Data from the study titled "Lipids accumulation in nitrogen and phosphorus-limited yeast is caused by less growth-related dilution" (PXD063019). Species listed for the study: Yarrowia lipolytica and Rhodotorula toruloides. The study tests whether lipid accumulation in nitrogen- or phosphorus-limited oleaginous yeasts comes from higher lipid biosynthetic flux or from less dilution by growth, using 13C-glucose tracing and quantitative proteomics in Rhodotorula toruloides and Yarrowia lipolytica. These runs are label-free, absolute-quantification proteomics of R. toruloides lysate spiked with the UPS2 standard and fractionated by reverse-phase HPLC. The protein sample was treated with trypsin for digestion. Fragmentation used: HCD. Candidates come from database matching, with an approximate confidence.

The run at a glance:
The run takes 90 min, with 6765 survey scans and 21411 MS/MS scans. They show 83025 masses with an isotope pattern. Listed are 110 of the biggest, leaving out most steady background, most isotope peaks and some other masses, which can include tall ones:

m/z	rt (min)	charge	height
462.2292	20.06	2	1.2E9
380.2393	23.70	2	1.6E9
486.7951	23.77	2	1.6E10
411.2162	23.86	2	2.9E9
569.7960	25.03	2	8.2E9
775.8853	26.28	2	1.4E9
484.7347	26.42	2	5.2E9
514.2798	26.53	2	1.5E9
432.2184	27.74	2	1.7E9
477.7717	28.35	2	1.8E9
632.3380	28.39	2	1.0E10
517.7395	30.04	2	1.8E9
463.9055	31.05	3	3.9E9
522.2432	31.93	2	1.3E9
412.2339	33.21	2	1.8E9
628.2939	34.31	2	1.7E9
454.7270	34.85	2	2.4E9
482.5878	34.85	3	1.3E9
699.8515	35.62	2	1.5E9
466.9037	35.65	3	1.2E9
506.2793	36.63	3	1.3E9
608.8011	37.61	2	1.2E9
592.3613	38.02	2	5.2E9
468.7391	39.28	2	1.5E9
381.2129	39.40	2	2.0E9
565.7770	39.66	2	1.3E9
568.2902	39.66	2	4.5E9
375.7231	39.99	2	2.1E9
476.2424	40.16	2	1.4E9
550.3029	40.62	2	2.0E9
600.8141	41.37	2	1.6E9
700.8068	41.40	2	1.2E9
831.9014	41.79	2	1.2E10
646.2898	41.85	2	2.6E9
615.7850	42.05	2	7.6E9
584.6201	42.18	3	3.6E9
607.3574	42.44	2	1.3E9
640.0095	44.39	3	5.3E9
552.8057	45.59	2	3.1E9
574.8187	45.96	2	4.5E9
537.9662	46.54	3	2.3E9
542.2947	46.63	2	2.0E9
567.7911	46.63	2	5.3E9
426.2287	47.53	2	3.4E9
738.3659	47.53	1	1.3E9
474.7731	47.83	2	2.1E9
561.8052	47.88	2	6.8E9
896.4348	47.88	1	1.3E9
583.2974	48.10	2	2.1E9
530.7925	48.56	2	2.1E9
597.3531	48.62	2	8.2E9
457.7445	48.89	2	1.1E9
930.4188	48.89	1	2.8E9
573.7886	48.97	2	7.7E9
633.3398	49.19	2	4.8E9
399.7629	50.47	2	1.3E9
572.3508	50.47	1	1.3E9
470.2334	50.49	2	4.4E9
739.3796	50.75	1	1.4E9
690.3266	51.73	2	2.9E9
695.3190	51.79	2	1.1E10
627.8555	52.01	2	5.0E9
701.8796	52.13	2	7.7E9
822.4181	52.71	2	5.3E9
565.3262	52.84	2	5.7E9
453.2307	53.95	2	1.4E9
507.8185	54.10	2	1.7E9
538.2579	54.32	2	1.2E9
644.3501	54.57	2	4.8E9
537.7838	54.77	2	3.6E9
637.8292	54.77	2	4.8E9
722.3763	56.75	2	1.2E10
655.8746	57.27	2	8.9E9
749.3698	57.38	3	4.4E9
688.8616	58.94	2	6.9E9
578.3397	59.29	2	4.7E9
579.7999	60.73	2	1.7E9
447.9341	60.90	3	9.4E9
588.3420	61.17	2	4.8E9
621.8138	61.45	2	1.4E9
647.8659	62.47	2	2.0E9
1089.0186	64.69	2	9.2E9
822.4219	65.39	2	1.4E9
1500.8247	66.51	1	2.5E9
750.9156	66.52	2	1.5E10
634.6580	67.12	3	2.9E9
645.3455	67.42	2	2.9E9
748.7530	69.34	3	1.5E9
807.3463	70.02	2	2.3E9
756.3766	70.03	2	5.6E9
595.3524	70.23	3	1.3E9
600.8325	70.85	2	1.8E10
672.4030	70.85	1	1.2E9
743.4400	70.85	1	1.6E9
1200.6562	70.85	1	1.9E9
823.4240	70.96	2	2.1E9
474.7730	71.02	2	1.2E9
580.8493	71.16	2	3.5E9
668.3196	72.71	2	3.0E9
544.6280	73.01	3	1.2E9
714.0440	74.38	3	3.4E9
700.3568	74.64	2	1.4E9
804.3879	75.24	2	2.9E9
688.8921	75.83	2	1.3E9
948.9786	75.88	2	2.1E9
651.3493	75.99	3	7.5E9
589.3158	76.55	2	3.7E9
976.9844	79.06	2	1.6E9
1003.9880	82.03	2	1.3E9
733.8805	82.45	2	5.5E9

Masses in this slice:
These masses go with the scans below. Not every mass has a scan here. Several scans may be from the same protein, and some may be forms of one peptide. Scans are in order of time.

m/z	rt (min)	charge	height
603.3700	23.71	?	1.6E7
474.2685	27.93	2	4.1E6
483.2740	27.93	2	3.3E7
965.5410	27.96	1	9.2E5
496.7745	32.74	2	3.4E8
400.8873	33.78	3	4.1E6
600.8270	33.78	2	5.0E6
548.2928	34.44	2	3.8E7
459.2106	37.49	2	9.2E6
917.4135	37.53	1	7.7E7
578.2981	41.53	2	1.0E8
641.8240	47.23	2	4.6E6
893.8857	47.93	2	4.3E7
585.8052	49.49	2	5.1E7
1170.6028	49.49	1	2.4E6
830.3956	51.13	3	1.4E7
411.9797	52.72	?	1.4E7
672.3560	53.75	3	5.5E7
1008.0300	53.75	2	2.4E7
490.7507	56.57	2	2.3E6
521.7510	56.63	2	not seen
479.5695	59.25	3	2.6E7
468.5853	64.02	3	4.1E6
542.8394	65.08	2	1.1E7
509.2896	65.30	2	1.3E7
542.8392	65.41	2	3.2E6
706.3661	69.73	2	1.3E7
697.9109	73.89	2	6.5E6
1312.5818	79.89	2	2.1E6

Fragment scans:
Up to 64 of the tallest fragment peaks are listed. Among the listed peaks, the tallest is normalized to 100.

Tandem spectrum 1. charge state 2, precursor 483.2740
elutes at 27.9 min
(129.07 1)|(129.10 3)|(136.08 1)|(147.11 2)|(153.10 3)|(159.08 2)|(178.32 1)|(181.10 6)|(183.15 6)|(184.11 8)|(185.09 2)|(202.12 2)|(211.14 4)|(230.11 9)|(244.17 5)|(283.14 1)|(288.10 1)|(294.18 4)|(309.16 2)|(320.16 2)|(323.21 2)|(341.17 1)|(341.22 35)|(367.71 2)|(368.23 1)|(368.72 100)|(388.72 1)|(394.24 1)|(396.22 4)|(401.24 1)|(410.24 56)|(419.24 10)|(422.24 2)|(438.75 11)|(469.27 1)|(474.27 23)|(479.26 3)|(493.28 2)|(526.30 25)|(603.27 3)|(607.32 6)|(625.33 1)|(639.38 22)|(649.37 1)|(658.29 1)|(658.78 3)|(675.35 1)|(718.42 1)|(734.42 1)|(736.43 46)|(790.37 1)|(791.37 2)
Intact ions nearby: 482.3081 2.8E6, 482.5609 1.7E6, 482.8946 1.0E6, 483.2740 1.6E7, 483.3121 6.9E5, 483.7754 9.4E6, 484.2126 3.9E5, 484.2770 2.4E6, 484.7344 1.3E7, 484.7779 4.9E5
Proposed sequence: AGTPLGQPPK
Posterior probability: 99%
Close rivals: none close
From: BY PROTMAP: gi|472581879|gb|EMS19594.1| checkpoint serine/threonine-protein kinase [Rhodosporidium toruloides NP11] gi|647402867|emb|CDR49069.1| RHTO0S22e02476g1_1 [Rhodosporidium toruloides] (FGENESH: predicted gene_15.116, A0A0K3CMT0)
Identified fragments:
  129.07 b(2)
  129.10 y(1)-H2O
  147.11 y(1)
  159.08 int. GT
  183.15 int. PL-CO
  202.12 a(3)
  211.14 int. PL
  230.11 b(3)
  244.17 y(2)
  283.14 int. GQP
  309.16 b(4)-H2O
  323.21 y(3)-H2O
  341.22 y(3)
  368.72 y(7)++
  396.22 int. PLGQ
  410.24 y(8)-H2O++
  419.24 y(8)++
  422.24 b(5)-H2O
  438.75 y(9)-H2O++
  469.27 y(4)
  474.27 p-H2O++
  479.26 b(6)-H2O
  493.28 int. PLGQP
  526.30 y(5)
  607.32 b(7)-H2O
  625.33 b(7)
  639.38 y(6)
  736.43 y(7)

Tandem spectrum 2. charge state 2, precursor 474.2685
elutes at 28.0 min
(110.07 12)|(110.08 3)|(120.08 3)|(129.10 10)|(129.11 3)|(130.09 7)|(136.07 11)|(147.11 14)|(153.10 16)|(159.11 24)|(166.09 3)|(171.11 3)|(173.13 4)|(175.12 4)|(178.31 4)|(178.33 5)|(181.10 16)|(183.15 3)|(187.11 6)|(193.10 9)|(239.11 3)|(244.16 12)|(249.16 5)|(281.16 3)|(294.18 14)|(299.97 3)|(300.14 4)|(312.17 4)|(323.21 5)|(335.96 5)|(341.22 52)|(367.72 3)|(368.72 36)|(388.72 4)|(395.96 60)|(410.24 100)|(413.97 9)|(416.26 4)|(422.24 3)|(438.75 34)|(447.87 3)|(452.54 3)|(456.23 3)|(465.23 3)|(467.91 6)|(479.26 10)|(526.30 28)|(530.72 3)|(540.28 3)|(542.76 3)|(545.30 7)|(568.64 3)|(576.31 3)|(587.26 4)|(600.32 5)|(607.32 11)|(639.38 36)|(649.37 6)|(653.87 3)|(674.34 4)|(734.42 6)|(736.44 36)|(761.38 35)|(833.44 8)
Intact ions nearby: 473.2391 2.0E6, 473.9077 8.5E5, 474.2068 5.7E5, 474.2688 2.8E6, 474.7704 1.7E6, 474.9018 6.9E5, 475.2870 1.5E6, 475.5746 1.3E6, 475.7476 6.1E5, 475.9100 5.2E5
Compared with scan 1, this peptide measures about 18.01 Da lighter. The peaks in common include scan 1's y(1), y(2), y(3), y(5), y(6), y(7) and y(7)++. Moved by the same mass, divided by the ion's charge: scan 1's b(7) to 607.32, y(8)++ to 410.24.
Proposed sequence: AGT[Dehydrated]PLGQPPK
Posterior probability: 90%
Close rivals: none close
From: BY PROTMAP: gi|472581879|gb|EMS19594.1| checkpoint serine/threonine-protein kinase [Rhodosporidium toruloides NP11] gi|647402867|emb|CDR49069.1| RHTO0S22e02476g1_1 [Rhodosporidium toruloides] (FGENESH: predicted gene_15.116, A0A0K3CMT0)
Identified fragments:
  129.10 y(1)-H2O
  130.09 y(1)-NH3
  147.11 y(1)
  153.10 int. T[Dehydrated]P-CO
  171.11 int. LG
  181.10 int. T[Dehydrated]P
  244.16 y(2)
  294.18 int. T[Dehydrated]PL
  323.21 y(3)-H2O
  341.22 y(3)
  368.72 y(7)++
  410.24 y(8)++
  422.24 b(5)
  438.75 y(9)++
  479.26 b(6)
  526.30 y(5)
  607.32 b(7)
  639.38 y(6)
  736.44 y(7)

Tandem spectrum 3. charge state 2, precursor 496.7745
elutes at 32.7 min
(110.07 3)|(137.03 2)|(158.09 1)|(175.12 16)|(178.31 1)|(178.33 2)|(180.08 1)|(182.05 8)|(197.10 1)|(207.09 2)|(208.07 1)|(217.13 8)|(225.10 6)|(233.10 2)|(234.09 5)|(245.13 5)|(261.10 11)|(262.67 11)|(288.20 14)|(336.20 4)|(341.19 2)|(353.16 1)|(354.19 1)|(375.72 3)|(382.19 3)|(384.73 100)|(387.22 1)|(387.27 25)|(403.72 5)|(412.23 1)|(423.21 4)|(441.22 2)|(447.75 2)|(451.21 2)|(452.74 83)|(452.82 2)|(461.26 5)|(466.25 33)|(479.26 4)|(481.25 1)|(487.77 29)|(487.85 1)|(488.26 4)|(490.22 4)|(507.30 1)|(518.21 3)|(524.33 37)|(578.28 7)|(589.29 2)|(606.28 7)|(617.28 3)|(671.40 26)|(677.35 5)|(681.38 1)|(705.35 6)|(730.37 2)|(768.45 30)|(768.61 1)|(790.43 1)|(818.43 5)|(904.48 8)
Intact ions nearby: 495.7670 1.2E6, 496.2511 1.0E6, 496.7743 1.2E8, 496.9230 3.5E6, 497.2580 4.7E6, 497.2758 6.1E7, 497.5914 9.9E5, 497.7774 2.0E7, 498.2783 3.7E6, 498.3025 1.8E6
Proposed sequence: AH[Oxidation]PFHVIR
Posterior probability: 80%
Close rivals: AH[Oxidation]PFHVLR, 10%
From: Uncharacterized protein (FGENESH: predicted gene_2.205, A0A0K3C9G5)
Identified fragments (top candidate):
  110.07 imm H
  158.09 y(1)-NH3
  175.12 y(1)
  197.10 a(2)
  207.09 b(2)-H2O
  217.13 int. PF-CO
  225.10 b(2)
  245.13 int. PF
  262.67 y(4)++
  288.20 y(2)
  336.20 y(5)++
  382.19 int. PFH
  384.73 y(6)++
  387.27 y(3)
  451.21 b(4)-H2O
  452.74 y(7)-NH3++
  461.26 y(7)++
  481.25 int. PFHV
  487.77 p-H2O++
  488.26 p-NH3++
  507.30 y(4)-NH3
  524.33 y(4)
  578.28 a(5)
  606.28 b(5)
  671.40 y(5)
  677.35 a(6)
  705.35 b(6)
  768.45 y(6)
  790.43 a(7)
  818.43 b(7)
  904.48 y(7)-NH3

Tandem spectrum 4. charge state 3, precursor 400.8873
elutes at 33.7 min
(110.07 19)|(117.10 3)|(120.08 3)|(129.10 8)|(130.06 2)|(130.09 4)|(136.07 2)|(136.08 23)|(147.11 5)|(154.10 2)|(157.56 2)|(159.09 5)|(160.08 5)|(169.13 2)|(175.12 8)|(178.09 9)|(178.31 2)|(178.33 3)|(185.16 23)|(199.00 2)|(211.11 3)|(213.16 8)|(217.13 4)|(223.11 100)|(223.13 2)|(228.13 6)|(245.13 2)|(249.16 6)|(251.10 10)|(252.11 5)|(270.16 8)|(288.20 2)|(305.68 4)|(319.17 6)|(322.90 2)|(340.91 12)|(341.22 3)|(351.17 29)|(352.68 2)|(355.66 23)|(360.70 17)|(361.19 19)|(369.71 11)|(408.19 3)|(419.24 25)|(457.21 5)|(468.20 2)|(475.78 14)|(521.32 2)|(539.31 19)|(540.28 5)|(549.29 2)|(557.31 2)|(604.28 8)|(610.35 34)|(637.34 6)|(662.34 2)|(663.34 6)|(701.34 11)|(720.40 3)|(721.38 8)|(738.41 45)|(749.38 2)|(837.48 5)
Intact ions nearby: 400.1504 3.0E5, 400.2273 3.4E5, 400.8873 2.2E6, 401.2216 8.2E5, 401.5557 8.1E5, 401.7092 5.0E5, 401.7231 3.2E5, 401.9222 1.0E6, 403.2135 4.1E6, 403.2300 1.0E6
Proposed sequence: SYLVQAHNLR
Posterior probability: 99%
Close rivals: none close
From: RHTO0S02e06414g1_1 (RHTO0S_02e06414g, A0A061AGR0)
Identified fragments:
  110.07 imm H
  136.08 imm Y
  175.12 y(1)
  185.16 int. LV-CO
  213.16 int. LV
  223.11 a(2)
  228.13 int. VQ
  251.10 b(2)
  252.11 int. HN
  270.16 y(4)++
  288.20 y(2)
  305.68 y(5)++
  341.22 int. LVQ
  361.19 y(6)-NH3++
  369.71 y(6)++
  419.24 y(7)++
  475.78 y(8)++
  539.31 y(4)
  557.31 y(9)++
  610.35 y(5)
  721.38 y(6)-NH3
  738.41 y(6)
  837.48 y(7)

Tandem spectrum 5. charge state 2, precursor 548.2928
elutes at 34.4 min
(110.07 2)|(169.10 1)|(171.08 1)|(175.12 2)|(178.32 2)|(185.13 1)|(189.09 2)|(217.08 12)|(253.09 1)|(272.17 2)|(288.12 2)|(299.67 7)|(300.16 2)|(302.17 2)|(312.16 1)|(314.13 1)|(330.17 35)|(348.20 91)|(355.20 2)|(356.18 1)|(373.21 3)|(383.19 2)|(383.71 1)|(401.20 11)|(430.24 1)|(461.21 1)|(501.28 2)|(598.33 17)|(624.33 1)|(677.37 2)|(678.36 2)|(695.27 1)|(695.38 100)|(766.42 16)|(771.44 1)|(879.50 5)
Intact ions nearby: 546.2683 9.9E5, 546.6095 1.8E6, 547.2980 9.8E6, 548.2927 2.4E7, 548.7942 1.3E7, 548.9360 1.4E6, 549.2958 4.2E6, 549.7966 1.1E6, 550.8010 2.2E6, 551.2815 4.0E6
Proposed sequence: TDLAPPASPAR
Posterior probability: 99%
Close rivals: none close
From: BY PROTMAP: gi|472583394|gb|EMS21037.1| DASH complex, subunit Spc34 [Rhodosporidium toruloides NP11] gi|647401729|emb|CDR48084.1| RHTO0S16e00936g1_1 [Rhodosporidium toruloides] (FGENESH: predicted gene_2.289, A0A0K3C6G2)
Identified fragments:
  169.10 int. AP
  175.12 y(1)
  185.13 int. LA
  189.09 a(2)
  217.08 b(2)
  299.67 y(6)++
  300.16 int. DLA
  302.17 a(3)
  312.16 b(3)-H2O
  330.17 b(3)
  348.20 y(7)++
  373.21 a(4)
  383.19 b(4)-H2O
  383.71 y(8)++
  401.20 b(4)
  430.24 y(4)
  501.28 y(5)
  598.33 y(6)
  677.37 y(7)-H2O
  678.36 y(7)-NH3
  695.38 y(7)
  766.42 y(8)
  879.50 y(9)

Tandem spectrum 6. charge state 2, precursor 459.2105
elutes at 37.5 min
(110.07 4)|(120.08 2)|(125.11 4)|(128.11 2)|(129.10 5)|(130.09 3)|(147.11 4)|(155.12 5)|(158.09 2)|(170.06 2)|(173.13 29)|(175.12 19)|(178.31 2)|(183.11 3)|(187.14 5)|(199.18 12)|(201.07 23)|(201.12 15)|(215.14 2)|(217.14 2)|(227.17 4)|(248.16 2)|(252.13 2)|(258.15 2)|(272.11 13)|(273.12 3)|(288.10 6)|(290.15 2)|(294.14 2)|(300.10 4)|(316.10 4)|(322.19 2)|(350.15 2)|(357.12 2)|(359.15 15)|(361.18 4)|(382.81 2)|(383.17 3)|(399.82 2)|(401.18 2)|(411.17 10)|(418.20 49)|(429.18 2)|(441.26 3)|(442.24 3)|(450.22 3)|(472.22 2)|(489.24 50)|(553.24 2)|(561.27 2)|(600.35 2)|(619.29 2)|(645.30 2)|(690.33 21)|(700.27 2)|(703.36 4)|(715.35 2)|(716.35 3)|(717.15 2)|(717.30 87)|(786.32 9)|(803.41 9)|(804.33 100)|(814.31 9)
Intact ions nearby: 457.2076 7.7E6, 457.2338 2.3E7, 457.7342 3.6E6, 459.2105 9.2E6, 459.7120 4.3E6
Proposed sequence: LSC[Nethylmaleimide]AGADR
Posterior probability: 99%
Close rivals: none close
From: Uncharacterized protein (FGENESH: predicted gene_2.205, A0A0K3C9G5)
Identified fragments:
  158.09 y(1)-NH3
  173.13 a(2)
  175.12 y(1)
  183.11 b(2)-H2O
  201.12 b(2)
  272.11 int. C[Nethylmaleimide]A-CO
  273.12 y(2)-NH3
  288.10 int. SC[Nethylmaleimide]-CO
  290.15 y(2)
  300.10 int. C[Nethylmaleimide]A
  316.10 int. SC[Nethylmaleimide]
  350.15 y(6)-H2O++
  357.12 int. C[Nethylmaleimide]AG
  359.15 y(6)++
  361.18 y(3)
  401.18 y(4)-NH3
  411.17 b(3)-H2O
  418.20 y(4)
  472.22 y(5)-NH3
  489.24 y(5)
  700.27 y(6)-NH3
  717.30 y(6)
  786.32 y(7)-H2O
  804.33 y(7)

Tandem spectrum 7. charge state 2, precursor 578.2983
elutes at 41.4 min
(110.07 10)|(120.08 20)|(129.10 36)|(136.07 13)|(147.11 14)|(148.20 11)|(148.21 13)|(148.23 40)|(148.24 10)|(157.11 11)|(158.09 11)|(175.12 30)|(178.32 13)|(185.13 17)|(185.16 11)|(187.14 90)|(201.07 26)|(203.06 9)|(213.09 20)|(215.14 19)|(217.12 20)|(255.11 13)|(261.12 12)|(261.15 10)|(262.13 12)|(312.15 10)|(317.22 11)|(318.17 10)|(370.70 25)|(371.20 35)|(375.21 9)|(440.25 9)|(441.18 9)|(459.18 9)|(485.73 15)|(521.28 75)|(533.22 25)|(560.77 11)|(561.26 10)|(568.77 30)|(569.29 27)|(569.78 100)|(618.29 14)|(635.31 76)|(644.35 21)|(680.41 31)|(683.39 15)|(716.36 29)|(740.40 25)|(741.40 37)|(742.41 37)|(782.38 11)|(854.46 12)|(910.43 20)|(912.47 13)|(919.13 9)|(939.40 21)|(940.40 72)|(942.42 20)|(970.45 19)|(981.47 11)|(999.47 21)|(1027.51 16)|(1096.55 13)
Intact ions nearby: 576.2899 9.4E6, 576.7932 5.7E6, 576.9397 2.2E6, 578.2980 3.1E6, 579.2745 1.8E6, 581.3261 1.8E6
Proposed sequence: RSYLDFQAR
Posterior probability: 85%
Close rivals: none close
From: BY PROTMAP: gi|472581879|gb|EMS19594.1| checkpoint serine/threonine-protein kinase [Rhodosporidium toruloides NP11] gi|647402867|emb|CDR49069.1| RHTO0S22e02476g1_1 [Rhodosporidium toruloides] (FGENESH: predicted gene_15.116, A0A0K3CMT0)
Identified fragments:
  120.08 imm F
  136.07 imm Y
  157.11 y(1)-H2O
  158.09 y(1)-NH3
  175.12 y(1)
  521.28 y(4)
  569.29 p-H2O++
  569.78 p-NH3++
  618.29 b(5)-NH3
  635.31 b(5)
  782.38 b(6)
  910.43 b(7)
  912.47 y(7)
  981.47 b(8)
  999.47 y(8)

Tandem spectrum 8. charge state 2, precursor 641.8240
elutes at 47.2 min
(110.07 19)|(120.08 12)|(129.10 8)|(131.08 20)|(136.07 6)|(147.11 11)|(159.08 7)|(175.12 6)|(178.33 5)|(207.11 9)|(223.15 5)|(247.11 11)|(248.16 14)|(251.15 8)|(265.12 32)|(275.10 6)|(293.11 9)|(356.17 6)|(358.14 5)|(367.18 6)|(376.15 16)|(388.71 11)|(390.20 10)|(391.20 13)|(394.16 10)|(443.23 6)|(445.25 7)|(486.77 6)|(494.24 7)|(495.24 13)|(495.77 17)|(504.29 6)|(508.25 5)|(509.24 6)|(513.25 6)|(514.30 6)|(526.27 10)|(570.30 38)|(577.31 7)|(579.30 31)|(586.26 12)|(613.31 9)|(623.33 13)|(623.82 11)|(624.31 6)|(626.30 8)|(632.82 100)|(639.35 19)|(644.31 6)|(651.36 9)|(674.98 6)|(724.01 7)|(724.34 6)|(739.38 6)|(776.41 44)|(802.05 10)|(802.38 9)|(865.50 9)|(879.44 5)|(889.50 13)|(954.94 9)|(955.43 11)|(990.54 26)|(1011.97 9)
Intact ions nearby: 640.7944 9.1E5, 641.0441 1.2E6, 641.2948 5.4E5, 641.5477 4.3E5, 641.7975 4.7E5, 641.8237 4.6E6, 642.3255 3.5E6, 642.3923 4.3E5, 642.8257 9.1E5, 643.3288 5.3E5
Proposed sequence: unidentified

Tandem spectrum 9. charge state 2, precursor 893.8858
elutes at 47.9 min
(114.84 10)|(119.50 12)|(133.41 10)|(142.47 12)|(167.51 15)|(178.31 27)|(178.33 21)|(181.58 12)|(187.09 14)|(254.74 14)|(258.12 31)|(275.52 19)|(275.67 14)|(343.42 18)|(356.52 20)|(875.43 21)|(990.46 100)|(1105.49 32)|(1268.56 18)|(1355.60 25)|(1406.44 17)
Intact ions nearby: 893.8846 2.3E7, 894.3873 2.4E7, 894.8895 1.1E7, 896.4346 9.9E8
Proposed sequence: AWSSSYDPSGANGWSSK
Posterior probability: 90%
Close rivals: none close
From: BY PROTMAP: gi|472581879|gb|EMS19594.1| checkpoint serine/threonine-protein kinase [Rhodosporidium toruloides NP11] gi|647402867|emb|CDR49069.1| RHTO0S22e02476g1_1 [Rhodosporidium toruloides] (FGENESH: predicted gene_15.116, A0A0K3CMT0)
Identified fragments:
  258.12 b(2)
  990.46 y(10)
  1105.49 y(11)
  1268.56 y(12)
  1355.60 y(13)

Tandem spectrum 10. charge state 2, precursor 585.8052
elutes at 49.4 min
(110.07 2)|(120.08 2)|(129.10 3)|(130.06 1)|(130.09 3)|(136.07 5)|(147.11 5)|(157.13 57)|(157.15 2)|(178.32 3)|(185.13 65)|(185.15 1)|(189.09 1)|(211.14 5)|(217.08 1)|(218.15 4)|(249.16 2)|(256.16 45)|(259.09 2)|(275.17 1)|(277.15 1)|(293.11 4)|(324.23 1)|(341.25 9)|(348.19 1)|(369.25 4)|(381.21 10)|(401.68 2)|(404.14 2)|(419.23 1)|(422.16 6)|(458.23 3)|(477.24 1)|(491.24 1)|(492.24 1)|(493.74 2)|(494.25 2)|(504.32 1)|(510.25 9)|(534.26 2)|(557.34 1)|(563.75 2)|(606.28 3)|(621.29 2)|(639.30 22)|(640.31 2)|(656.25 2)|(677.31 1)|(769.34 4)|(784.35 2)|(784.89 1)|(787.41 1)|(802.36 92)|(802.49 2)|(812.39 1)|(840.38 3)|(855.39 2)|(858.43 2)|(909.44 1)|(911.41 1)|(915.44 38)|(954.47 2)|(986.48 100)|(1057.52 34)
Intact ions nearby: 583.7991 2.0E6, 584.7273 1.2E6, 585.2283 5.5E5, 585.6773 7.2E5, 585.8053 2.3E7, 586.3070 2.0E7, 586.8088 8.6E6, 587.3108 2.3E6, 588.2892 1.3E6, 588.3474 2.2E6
Proposed sequence: LAALYEEYAK
Posterior probability: 99%
Close rivals: none close
From: BY PROTMAP: gi|472581879|gb|EMS19594.1| checkpoint serine/threonine-protein kinase [Rhodosporidium toruloides NP11] gi|647402867|emb|CDR49069.1| RHTO0S22e02476g1_1 [Rhodosporidium toruloides] (FGENESH: predicted gene_15.116, A0A0K3CMT0)
Identified fragments:
  129.10 y(1)-H2O
  130.09 y(1)-NH3
  136.07 imm Y
  147.11 y(1)
  157.13 a(2)
  185.13 b(2)
  218.15 y(2)
  249.16 int. LY-CO
  256.16 b(3)
  259.09 int. EE
  277.15 int. LY
  293.11 int. YE
  341.25 a(4)
  348.19 int. ALY
  369.25 b(4)
  381.21 y(3)
  401.68 y(6)++
  404.14 int. YEE-H2O
  419.23 int. AALY
  422.16 int. YEE
  458.23 y(7)++
  477.24 int. ALYE
  492.24 y(4)-H2O
  493.74 y(8)++
  510.25 y(4)
  621.29 y(5)-H2O
  639.30 y(5)
  784.35 y(6)-H2O
  802.36 y(6)
  915.44 y(7)
  986.48 y(8)
  1057.52 y(9)

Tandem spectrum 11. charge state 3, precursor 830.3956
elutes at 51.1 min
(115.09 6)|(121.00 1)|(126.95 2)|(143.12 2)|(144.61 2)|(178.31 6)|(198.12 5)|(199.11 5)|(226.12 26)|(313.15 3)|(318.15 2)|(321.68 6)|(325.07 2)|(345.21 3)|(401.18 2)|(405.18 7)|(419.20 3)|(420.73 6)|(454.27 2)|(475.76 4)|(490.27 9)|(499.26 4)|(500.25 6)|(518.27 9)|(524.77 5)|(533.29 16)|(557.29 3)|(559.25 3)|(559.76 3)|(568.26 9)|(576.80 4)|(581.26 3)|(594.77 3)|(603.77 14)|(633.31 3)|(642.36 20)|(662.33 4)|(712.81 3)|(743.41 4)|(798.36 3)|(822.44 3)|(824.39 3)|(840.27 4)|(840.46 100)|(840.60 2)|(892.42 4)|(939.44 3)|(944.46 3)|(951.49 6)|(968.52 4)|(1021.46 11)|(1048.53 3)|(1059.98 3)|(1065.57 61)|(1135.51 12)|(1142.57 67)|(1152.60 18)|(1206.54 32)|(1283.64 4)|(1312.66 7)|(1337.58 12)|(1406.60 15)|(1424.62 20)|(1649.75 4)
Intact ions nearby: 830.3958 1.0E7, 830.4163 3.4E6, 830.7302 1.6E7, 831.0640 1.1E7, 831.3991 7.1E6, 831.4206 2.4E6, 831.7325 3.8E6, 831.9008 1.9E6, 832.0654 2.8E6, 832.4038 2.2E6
Proposed sequence: LFTHYTEENAMSPQPTPEIQR
Posterior probability: 99%
Close rivals: none close
From: RNA helicase (RHTO0S_03e09934g, A0A061AMY7)
Identified fragments:
  198.12 int. PQ-CO
  199.11 int. PT
  226.12 int. PQ
  313.15 int. SPQ
  321.68 y(5)++
  420.73 y(7)++
  475.76 y(8)-H2O++
  499.26 b(4)
  524.77 y(9)-NH3++
  533.29 y(9)++
  559.25 b(9)-H2O++
  559.76 b(9)-H2O++ isotope
  568.26 b(9)++
  576.80 y(10)++
  594.77 b(10)-H2O++
  603.77 b(10)++
  633.31 y(11)-H2O++
  642.36 y(5)
  662.33 b(5)
  712.81 b(12)++
  743.41 y(6)
  822.44 y(7)-H2O
  824.39 p-H2O+++
  840.46 y(7)
  892.42 b(7)
  951.49 y(8)-NH3
  968.52 y(8)
  1021.46 b(8)
  1065.57 y(9)
  1135.51 b(9)
  1152.60 y(10)
  1206.54 b(10)
  1283.64 y(11)
  1337.58 b(11)
  1406.60 b(12)-H2O
  1424.62 b(12)

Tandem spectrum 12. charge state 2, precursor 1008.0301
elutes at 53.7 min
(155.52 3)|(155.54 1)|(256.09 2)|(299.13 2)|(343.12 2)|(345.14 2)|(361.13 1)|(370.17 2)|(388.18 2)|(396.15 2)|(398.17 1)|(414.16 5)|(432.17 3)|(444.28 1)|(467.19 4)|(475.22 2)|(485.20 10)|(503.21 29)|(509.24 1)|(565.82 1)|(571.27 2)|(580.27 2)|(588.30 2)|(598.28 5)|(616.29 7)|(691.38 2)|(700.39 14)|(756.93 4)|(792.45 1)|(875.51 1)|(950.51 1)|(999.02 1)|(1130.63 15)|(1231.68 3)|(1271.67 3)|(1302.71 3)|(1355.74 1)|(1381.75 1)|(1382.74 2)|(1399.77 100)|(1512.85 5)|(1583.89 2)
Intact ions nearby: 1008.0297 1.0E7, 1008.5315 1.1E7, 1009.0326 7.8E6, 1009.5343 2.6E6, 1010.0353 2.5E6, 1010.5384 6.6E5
Proposed sequence: DSASAAIPATPSAGAFRPVTK
Posterior probability: 99%
Close rivals: none close
From: BY PROTMAP: gi|472581879|gb|EMS19594.1| checkpoint serine/threonine-protein kinase [Rhodosporidium toruloides NP11] gi|647402867|emb|CDR49069.1| RHTO0S22e02476g1_1 [Rhodosporidium toruloides] (FGENESH: predicted gene_15.116, A0A0K3CMT0)
Identified fragments:
  256.09 b(3)-H2O
  343.12 b(4)-H2O
  361.13 b(4)
  414.16 b(5)-H2O
  432.17 b(5)
  444.28 y(4)
  475.22 a(6)
  485.20 b(6)-H2O
  503.21 b(6)
  565.82 y(11)++
  588.30 a(7)
  598.28 b(7)-H2O
  616.29 b(7)
  691.38 y(14)-H2O++
  700.39 y(14)++
  756.93 y(15)++
  792.45 y(16)++
  875.51 y(8)
  950.51 y(20)++
  999.02 p-H2O++
  1130.63 y(11)
  1231.68 y(12)
  1302.71 y(13)
  1381.75 y(14)-H2O
  1382.74 y(14)-NH3
  1399.77 y(14)
  1512.85 y(15)
  1583.89 y(16)

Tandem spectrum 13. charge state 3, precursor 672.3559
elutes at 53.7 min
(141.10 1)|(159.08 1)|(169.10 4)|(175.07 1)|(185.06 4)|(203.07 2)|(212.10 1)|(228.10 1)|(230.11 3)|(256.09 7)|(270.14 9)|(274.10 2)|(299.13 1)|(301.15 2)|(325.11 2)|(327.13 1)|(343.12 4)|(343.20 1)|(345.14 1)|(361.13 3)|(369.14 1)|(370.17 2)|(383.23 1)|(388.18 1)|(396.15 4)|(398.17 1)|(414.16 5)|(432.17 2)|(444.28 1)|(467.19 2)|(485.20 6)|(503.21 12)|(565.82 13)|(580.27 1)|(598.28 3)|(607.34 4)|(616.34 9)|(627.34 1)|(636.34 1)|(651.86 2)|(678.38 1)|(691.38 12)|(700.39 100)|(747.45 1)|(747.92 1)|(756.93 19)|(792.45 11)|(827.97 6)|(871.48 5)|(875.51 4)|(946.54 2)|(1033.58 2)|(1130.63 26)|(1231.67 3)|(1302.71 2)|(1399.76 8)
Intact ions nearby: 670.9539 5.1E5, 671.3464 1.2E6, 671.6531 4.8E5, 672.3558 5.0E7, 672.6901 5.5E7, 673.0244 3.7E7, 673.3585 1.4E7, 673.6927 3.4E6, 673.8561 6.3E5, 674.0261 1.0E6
The same neutral mass as scan 12, in a different charge state and at about the same time. Shared peaks include that scan's y(11), y(11)++, y(12), y(13), y(14), y(14)++, y(15)++ and y(16)++.
Proposed sequence: DSASAAIPATPSAGAFRPVTK
Posterior probability: 99%
Close rivals: none close
From: BY PROTMAP: gi|472581879|gb|EMS19594.1| checkpoint serine/threonine-protein kinase [Rhodosporidium toruloides NP11] gi|647402867|emb|CDR49069.1| RHTO0S22e02476g1_1 [Rhodosporidium toruloides] (FGENESH: predicted gene_15.116, A0A0K3CMT0)
Identified fragments:
  141.10 int. PA-CO
  159.08 int. SA
  169.10 int. PA
  175.07 a(2)
  185.06 b(2)-H2O
  203.07 b(2)
  212.10 int. ASA-H2O
  230.11 int. ASA
  256.09 b(3)-H2O
  270.14 int. PAT
  274.10 b(3)
  301.15 int. ASAA
  343.12 b(4)-H2O
  343.20 int. SAAI
  361.13 b(4)
  383.23 int. IPAT
  414.16 b(5)-H2O
  432.17 b(5)
  444.28 y(4)
  485.20 b(6)-H2O
  503.21 b(6)
  565.82 y(11)++
  598.28 b(7)-H2O
  607.34 y(12)-H2O++
  616.34 y(12)++
  651.86 y(13)++
  691.38 y(14)-H2O++
  700.39 y(14)++
  747.45 y(6)
  747.92 y(15)-H2O++
  756.93 y(15)++
  792.45 y(16)++
  827.97 y(17)++
  871.48 y(18)++
  875.51 y(8)
  946.54 y(9)
  1033.58 y(10)
  1130.63 y(11)
  1231.67 y(12)
  1302.71 y(13)
  1399.76 y(14)

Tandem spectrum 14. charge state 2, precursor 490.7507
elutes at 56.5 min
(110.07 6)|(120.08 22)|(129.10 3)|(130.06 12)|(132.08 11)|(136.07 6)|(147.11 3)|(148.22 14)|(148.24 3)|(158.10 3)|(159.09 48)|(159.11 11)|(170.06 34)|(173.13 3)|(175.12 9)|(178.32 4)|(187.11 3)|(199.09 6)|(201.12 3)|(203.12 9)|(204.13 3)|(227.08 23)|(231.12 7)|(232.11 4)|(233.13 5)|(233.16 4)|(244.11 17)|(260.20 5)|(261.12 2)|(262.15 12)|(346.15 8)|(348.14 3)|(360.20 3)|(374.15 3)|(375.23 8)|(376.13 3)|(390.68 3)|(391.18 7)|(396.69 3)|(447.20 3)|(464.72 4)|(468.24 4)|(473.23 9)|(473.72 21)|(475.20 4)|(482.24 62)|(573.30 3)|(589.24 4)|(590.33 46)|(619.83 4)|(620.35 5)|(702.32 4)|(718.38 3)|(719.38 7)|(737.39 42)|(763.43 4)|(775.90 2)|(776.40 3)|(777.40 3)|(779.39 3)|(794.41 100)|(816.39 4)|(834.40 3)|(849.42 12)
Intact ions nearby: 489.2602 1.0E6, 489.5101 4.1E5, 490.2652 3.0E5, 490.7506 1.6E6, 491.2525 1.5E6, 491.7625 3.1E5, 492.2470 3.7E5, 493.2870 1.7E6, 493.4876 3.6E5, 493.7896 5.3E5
Proposed sequence: WGFTNLSR
Posterior probability: 99%
Close rivals: none close
From: Uncharacterized protein (FGENESH: predicted gene_2.205, A0A0K3C9G5)
Identified fragments:
  120.08 imm F
  159.09 imm W
  173.13 int. LS-CO
  175.12 y(1)
  201.12 int. LS
  244.11 b(2)
  262.15 y(2)
  360.20 y(6)-H2O++
  375.23 y(3)
  391.18 b(3)
  482.24 p-NH3++
  573.30 y(5)-NH3
  589.24 b(5)-NH3
  590.33 y(5)
  702.32 b(6)-NH3
  719.38 y(6)-H2O
  737.39 y(6)
  776.40 y(7)-H2O
  777.40 y(7)-NH3
  794.41 y(7)

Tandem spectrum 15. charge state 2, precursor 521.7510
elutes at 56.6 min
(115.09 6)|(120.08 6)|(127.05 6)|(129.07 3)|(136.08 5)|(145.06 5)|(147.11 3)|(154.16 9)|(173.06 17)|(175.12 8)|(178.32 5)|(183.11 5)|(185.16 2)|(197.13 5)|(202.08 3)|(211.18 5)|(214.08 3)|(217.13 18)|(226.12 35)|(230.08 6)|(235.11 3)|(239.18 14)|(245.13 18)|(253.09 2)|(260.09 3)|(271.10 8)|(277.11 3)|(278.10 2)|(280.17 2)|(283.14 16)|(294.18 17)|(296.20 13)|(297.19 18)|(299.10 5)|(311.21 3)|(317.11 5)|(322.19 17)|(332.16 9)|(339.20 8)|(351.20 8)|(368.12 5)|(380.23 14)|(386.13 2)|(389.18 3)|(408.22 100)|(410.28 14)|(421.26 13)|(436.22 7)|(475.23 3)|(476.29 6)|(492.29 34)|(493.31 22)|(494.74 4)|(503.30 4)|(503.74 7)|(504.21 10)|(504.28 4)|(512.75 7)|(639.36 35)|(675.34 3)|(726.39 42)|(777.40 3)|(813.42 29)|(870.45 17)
Proposed sequence: GN[Deamidated]GSSFAVFR
Posterior probability: 98%
Close rivals: none close
From: BY PROTMAP: gi|472581879|gb|EMS19594.1| checkpoint serine/threonine-protein kinase [Rhodosporidium toruloides NP11] gi|647402867|emb|CDR49069.1| RHTO0S22e02476g1_1 [Rhodosporidium toruloides] (FGENESH: predicted gene_15.116, A0A0K3CMT0)
Identified fragments:
  120.08 imm F
  145.06 a(2)
  173.06 b(2)
  175.12 y(1)
  202.08 a(3)
  230.08 b(3)
  260.09 int. N[Deamidated]GS
  299.10 b(4)-H2O
  317.11 b(4)
  322.19 y(2)
  386.13 b(5)-H2O
  421.26 y(3)
  492.29 y(4)
  512.75 p-H2O++
  639.36 y(5)
  726.39 y(6)
  813.42 y(7)
  870.45 y(8)

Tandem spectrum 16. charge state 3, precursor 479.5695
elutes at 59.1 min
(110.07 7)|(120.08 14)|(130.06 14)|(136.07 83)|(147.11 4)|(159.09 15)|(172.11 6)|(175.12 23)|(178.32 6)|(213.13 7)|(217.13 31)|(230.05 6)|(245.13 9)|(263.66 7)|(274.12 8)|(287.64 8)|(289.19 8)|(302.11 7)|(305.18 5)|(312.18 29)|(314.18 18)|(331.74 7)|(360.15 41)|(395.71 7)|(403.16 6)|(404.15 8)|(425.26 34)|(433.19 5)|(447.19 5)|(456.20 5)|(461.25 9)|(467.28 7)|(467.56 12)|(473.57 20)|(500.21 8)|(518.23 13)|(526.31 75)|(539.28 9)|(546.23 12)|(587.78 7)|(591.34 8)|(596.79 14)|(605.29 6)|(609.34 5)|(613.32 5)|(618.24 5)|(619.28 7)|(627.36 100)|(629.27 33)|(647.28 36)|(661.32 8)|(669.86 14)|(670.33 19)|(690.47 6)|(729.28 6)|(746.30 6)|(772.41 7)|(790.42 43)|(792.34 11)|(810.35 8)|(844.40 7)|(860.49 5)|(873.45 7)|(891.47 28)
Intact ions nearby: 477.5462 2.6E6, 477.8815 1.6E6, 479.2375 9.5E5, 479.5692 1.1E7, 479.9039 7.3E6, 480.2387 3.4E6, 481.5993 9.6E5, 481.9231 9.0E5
Proposed sequence: PFDWTYTTLHR
Posterior probability: 99%
Close rivals: none close
From: RHTO0S04e03158g1_1 (RHTO0S_04e03158g, A0A061AV22)
Identified fragments:
  110.07 imm H
  120.08 imm F
  136.07 imm Y
  159.09 imm W
  175.12 y(1)
  213.13 y(3)++
  217.13 a(2)
  245.13 b(2)
  263.66 y(4)++
  274.12 int. DW-CO
  302.11 int. DW
  305.18 y(5)-H2O++
  312.18 y(2)
  314.18 y(5)++
  360.15 b(3)
  395.71 y(6)++
  403.16 int. DWT
  425.26 y(3)
  473.57 p-H2O+++
  518.23 a(4)
  526.31 y(4)
  539.28 y(8)++
  546.23 b(4)
  587.78 y(9)-H2O++
  596.79 y(9)++
  609.34 y(5)-H2O
  619.28 a(5)
  627.36 y(5)
  629.27 b(5)-H2O
  647.28 b(5)
  661.32 y(10)-H2O++
  670.33 y(10)++
  772.41 y(6)-H2O
  790.42 y(6)
  792.34 b(6)-H2O
  810.35 b(6)
  873.45 y(7)-H2O
  891.47 y(7)

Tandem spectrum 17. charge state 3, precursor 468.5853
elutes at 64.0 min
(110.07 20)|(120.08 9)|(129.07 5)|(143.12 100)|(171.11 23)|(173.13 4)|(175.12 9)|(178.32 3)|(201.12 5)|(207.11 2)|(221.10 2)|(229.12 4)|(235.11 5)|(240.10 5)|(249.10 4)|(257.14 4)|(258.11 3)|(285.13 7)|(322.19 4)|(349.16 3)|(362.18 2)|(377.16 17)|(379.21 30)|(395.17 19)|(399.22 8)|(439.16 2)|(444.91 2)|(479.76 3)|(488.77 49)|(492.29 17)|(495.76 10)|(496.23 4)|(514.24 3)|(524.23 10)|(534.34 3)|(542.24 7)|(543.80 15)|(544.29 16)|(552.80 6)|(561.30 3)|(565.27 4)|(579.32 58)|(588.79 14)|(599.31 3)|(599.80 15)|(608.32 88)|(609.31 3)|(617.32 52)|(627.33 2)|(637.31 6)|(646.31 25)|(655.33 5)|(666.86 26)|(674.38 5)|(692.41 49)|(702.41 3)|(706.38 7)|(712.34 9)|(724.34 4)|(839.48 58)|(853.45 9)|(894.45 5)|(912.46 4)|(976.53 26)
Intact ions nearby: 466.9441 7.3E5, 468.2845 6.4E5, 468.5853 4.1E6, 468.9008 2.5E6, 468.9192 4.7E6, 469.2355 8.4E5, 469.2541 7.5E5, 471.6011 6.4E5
Proposed sequence: AVEQHFLSLGFR
Posterior probability: 99%
Close rivals: none close
From: RNA helicase (RHTO0S_03e09934g, A0A061AMY7)
Identified fragments:
  110.07 imm H
  120.08 imm F
  143.12 a(2)
  171.11 b(2)
  173.13 int. LS-CO
  175.12 y(1)
  201.12 int. LS
  229.12 int. VE
  240.10 int. EQ-H2O
  257.14 int. HF-CO
  258.11 int. EQ
  285.13 int. HF
  322.19 y(2)
  362.18 y(3)-NH3
  377.16 int. EQH-H2O
  379.21 y(3)
  395.17 int. EQH
  444.91 y(11)+++
  479.76 y(8)-H2O++
  488.77 y(8)++
  492.29 y(4)
  542.24 int. EQHF
  543.80 y(9)-H2O++
  544.29 y(9)-NH3++
  552.80 y(9)++
  565.27 b(5)
  579.32 y(5)
  608.32 y(10)-H2O++
  617.32 y(10)++
  666.86 y(11)++
  692.41 y(6)
  712.34 b(6)
  839.48 y(7)
  894.45 b(8)-H2O
  912.46 b(8)
  976.53 y(8)

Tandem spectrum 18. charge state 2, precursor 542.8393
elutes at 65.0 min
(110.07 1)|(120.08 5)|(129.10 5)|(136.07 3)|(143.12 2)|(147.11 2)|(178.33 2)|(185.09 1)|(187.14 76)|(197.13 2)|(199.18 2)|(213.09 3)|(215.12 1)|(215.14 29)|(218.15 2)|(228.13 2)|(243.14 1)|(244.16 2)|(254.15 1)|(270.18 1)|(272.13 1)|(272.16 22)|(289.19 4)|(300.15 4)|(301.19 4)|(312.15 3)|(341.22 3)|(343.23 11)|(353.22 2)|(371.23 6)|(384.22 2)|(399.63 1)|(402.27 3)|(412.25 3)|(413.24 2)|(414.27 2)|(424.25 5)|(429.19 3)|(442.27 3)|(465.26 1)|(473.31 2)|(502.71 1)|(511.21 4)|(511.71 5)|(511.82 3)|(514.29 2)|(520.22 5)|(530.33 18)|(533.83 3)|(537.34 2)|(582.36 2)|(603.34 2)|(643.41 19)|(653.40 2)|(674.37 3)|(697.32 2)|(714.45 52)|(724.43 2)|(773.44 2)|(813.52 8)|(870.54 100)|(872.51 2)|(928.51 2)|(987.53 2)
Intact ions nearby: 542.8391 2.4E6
Proposed sequence: TLGVALGALAAK
Posterior probability: 99%
Close rivals: none close
From: Putative microtubule-associated protein (FGENESH: predicted gene_9.470, A0A0K3CJZ6)
Identified fragments:
  129.10 y(1)-H2O
  147.11 y(1)
  187.14 a(2)
  197.13 b(2)-H2O
  215.14 b(2)
  218.15 y(2)
  228.13 int. GVA
  244.16 a(3)
  254.15 b(3)-H2O
  270.18 int. LGV
  272.16 b(3)
  289.19 y(3)
  341.22 int. LGVA
  343.23 a(4)
  353.22 b(4)-H2O
  371.23 b(4)
  402.27 y(4)
  414.27 a(5)
  424.25 b(5)-H2O
  442.27 b(5)
  473.31 y(5)
  530.33 y(6)
  533.83 p-H2O++
  537.34 b(6)-H2O
  643.41 y(7)
  714.45 y(8)
  813.52 y(9)
  870.54 y(10)

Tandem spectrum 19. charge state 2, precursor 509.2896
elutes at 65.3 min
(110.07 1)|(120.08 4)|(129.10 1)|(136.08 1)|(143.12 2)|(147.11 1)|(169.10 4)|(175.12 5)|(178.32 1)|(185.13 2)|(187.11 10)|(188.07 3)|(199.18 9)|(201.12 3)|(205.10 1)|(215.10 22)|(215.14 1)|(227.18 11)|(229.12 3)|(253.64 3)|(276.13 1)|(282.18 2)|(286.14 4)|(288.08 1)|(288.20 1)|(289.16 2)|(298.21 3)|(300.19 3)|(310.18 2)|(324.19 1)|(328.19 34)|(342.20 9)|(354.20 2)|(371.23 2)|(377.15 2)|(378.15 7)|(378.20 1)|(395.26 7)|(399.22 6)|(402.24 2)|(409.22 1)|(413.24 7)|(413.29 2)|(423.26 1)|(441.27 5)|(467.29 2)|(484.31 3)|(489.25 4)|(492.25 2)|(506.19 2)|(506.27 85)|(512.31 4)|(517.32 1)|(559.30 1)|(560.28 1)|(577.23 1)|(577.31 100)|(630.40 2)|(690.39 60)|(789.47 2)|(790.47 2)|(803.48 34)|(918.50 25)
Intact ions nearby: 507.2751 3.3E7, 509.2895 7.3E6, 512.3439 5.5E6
Proposed sequence: not identified

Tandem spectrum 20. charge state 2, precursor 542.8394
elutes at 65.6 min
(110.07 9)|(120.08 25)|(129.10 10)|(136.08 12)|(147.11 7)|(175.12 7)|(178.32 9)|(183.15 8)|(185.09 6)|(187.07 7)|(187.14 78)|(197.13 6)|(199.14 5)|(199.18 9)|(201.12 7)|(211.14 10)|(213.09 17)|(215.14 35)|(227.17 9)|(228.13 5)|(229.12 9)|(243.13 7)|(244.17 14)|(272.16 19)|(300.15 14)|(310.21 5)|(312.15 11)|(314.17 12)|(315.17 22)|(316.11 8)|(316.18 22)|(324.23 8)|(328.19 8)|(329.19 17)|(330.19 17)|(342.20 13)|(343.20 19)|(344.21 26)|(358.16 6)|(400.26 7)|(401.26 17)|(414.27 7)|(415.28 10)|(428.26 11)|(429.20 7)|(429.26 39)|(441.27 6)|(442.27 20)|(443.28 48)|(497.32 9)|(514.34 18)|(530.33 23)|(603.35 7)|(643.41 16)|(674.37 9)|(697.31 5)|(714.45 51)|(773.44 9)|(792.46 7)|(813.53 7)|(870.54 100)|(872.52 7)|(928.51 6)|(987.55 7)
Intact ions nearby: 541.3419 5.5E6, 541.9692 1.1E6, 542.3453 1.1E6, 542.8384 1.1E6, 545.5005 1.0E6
Same precursor as scan 18. Recurring here: that scan's b(2), b(3), y(1), y(6), y(7), y(8), y(9) and y(10).
Proposed sequence: TLGVALGALAAK
Posterior probability: 99%
Close rivals: none close
From: Putative microtubule-associated protein (FGENESH: predicted gene_9.470, A0A0K3CJZ6)
Identified fragments:
  129.10 y(1)-H2O
  147.11 y(1)
  187.14 a(2)
  197.13 b(2)-H2O
  201.12 y(2)-NH3
  215.14 b(2)
  228.13 int. GVA
  244.17 a(3)
  272.16 b(3)
  530.33 y(6)
  643.41 y(7)
  714.45 y(8)
  813.53 y(9)
  870.54 y(10)

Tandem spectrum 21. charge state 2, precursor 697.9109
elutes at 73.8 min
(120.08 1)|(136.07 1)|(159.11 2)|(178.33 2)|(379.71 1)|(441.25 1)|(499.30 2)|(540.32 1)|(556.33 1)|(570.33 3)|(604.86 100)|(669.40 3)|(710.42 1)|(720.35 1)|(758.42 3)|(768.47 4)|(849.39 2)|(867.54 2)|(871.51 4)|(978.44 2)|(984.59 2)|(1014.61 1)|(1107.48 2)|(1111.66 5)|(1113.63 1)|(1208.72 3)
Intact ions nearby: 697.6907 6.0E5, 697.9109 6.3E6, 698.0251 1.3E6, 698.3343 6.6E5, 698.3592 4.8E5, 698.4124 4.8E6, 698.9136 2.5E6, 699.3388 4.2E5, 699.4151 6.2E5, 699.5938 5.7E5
Proposed sequence: SVPPFVVVAGVPAR
Posterior probability: 99%
Close rivals: none close
From: FGENESH: predicted gene_11.38 protein (FGENESH: predicted gene_11.38, A0A0K3CR49)
Identified fragments:
  120.08 imm F
  159.11 a(2)
  441.25 int. VPPF
  499.30 y(5)
  540.32 int. PPFVV
  556.33 y(11)++
  570.33 y(6)
  604.86 y(12)++
  669.40 y(7)
  768.47 y(8)
  867.54 y(9)
  1014.61 y(10)
  1111.66 y(11)
  1208.72 y(12)

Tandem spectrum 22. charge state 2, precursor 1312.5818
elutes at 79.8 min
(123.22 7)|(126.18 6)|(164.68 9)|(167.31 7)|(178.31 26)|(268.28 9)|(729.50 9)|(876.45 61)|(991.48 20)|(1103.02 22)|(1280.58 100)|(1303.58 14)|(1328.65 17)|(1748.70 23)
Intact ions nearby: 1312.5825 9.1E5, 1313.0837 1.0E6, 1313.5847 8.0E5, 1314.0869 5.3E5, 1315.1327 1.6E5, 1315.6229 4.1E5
Proposed sequence: [Acetyl]-M[Oxidation]DDLFGTQDSQHTVDPASDFLAR
Posterior probability: 60%
Close rivals: none close
From: Clathrin light chain (FGENESH: predicted gene_1.90, A0A0K3C3S7), if the peptide is right
Identified fragments:
  876.45 y(8)
  991.48 y(9)
  1103.02 y(20)++
  1280.58 p-CH4SO++
  1303.58 p-H2O++
  1328.65 y(12)
  1748.70 b(15)

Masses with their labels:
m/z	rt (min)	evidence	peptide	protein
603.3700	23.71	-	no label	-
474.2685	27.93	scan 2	AGT[Dehydrated]PLGQPPK	BY PROTMAP: gi|472581879|gb|EMS19594.1| checkpoint serine/threonine-protein kinase [Rhodosporidium toruloides NP11] gi|647402867|emb|CDR49069.1| RHTO0S22e02476g1_1 [Rhodosporidium toruloides] (A0A0K3CMT0)
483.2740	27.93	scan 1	AGTPLGQPPK	BY PROTMAP: gi|472581879|gb|EMS19594.1| checkpoint serine/threonine-protein kinase [Rhodosporidium toruloides NP11] gi|647402867|emb|CDR49069.1| RHTO0S22e02476g1_1 [Rhodosporidium toruloides] (A0A0K3CMT0)
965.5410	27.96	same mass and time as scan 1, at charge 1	AGTPLGQPPK	BY PROTMAP: gi|472581879|gb|EMS19594.1| checkpoint serine/threonine-protein kinase [Rhodosporidium toruloides NP11] gi|647402867|emb|CDR49069.1| RHTO0S22e02476g1_1 [Rhodosporidium toruloides] (A0A0K3CMT0)
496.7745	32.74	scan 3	AH[Oxidation]PFHVIR (I or L uncertain)	Uncharacterized protein (A0A0K3C9G5)
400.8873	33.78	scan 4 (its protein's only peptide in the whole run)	SYLVQAHNLR	RHTO0S02e06414g1_1 (A0A061AGR0) (rests on one peptide)
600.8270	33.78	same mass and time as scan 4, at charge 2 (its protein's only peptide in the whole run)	SYLVQAHNLR	RHTO0S02e06414g1_1 (A0A061AGR0) (rests on one peptide)
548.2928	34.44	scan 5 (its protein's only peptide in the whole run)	TDLAPPASPAR	BY PROTMAP: gi|472583394|gb|EMS21037.1| DASH complex, subunit Spc34 [Rhodosporidium toruloides NP11] gi|647401729|emb|CDR48084.1| RHTO0S16e00936g1_1 [Rhodosporidium toruloides] (A0A0K3C6G2) (rests on one peptide)
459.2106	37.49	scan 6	LSC[Nethylmaleimide]AGADR	Uncharacterized protein (A0A0K3C9G5)
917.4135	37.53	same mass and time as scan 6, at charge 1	LSC[Nethylmaleimide]AGADR	Uncharacterized protein (A0A0K3C9G5)
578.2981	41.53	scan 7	RSYLDFQAR	BY PROTMAP: gi|472581879|gb|EMS19594.1| checkpoint serine/threonine-protein kinase [Rhodosporidium toruloides NP11] gi|647402867|emb|CDR49069.1| RHTO0S22e02476g1_1 [Rhodosporidium toruloides] (A0A0K3CMT0)
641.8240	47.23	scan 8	no label	-
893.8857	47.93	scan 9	AWSSSYDPSGANGWSSK	BY PROTMAP: gi|472581879|gb|EMS19594.1| checkpoint serine/threonine-protein kinase [Rhodosporidium toruloides NP11] gi|647402867|emb|CDR49069.1| RHTO0S22e02476g1_1 [Rhodosporidium toruloides] (A0A0K3CMT0)
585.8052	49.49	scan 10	LAALYEEYAK	BY PROTMAP: gi|472581879|gb|EMS19594.1| checkpoint serine/threonine-protein kinase [Rhodosporidium toruloides NP11] gi|647402867|emb|CDR49069.1| RHTO0S22e02476g1_1 [Rhodosporidium toruloides] (A0A0K3CMT0)
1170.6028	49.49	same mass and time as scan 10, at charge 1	LAALYEEYAK	BY PROTMAP: gi|472581879|gb|EMS19594.1| checkpoint serine/threonine-protein kinase [Rhodosporidium toruloides NP11] gi|647402867|emb|CDR49069.1| RHTO0S22e02476g1_1 [Rhodosporidium toruloides] (A0A0K3CMT0)
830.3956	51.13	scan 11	LFTHYTEENAMSPQPTPEIQR	RNA helicase (A0A061AMY7)
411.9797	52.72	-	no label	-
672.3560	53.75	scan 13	DSASAAIPATPSAGAFRPVTK	BY PROTMAP: gi|472581879|gb|EMS19594.1| checkpoint serine/threonine-protein kinase [Rhodosporidium toruloides NP11] gi|647402867|emb|CDR49069.1| RHTO0S22e02476g1_1 [Rhodosporidium toruloides] (A0A0K3CMT0)
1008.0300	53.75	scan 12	DSASAAIPATPSAGAFRPVTK	BY PROTMAP: gi|472581879|gb|EMS19594.1| checkpoint serine/threonine-protein kinase [Rhodosporidium toruloides NP11] gi|647402867|emb|CDR49069.1| RHTO0S22e02476g1_1 [Rhodosporidium toruloides] (A0A0K3CMT0)
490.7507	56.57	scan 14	WGFTNLSR	Uncharacterized protein (A0A0K3C9G5)
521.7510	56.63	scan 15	GN[Deamidated]GSSFAVFR	BY PROTMAP: gi|472581879|gb|EMS19594.1| checkpoint serine/threonine-protein kinase [Rhodosporidium toruloides NP11] gi|647402867|emb|CDR49069.1| RHTO0S22e02476g1_1 [Rhodosporidium toruloides] (A0A0K3CMT0)
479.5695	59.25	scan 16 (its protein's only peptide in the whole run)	PFDWTYTTLHR	RHTO0S04e03158g1_1 (A0A061AV22) (rests on one peptide)
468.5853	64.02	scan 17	AVEQHFLSLGFR	RNA helicase (A0A061AMY7)
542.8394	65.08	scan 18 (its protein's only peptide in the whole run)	TLGVALGALAAK	Putative microtubule-associated protein (A0A0K3CJZ6) (rests on one peptide)
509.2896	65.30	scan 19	no label	-
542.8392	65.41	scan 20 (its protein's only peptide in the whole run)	TLGVALGALAAK	Putative microtubule-associated protein (A0A0K3CJZ6) (rests on one peptide)
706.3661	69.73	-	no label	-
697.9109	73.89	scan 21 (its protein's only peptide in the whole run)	SVPPFVVVAGVPAR	FGENESH: predicted gene_11.38 protein (A0A0K3CR49) (rests on one peptide)
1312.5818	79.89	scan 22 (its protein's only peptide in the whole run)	[Acetyl]-M[Oxidation]DDLFGTQDSQHTVDPASDFLAR (uncertain)	Clathrin light chain (A0A0K3C3S7), if the peptide is right (rests on one peptide)

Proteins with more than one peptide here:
- Scans 1, 2, 7, 9, 10, 12, 13 and 15: 6 peptides of BY PROTMAP: gi|472581879|gb|EMS19594.1| checkpoint serine/threonine-protein kinase [Rhodosporidium toruloides NP11] gi|647402867|emb|CDR49069.1| RHTO0S22e02476g1_1 [Rhodosporidium toruloides] (FGENESH: predicted gene_15.116, A0A0K3CMT0). These scans cover residues 177-186, 217-225, 268-277, 763-783, 795-804 and 1327-1343 of its 1501 residues.
- Scans 3, 6 and 14: 3 peptides of Uncharacterized protein (FGENESH: predicted gene_2.205, A0A0K3C9G5). These scans cover residues 94-101, 106-113 and 174-181 of its 219 residues.
- Scans 11 and 17: 2 peptides of RNA helicase (RHTO0S_03e09934g, A0A061AMY7). These scans cover residues 316-327 and 1099-1119 of its 1507 residues.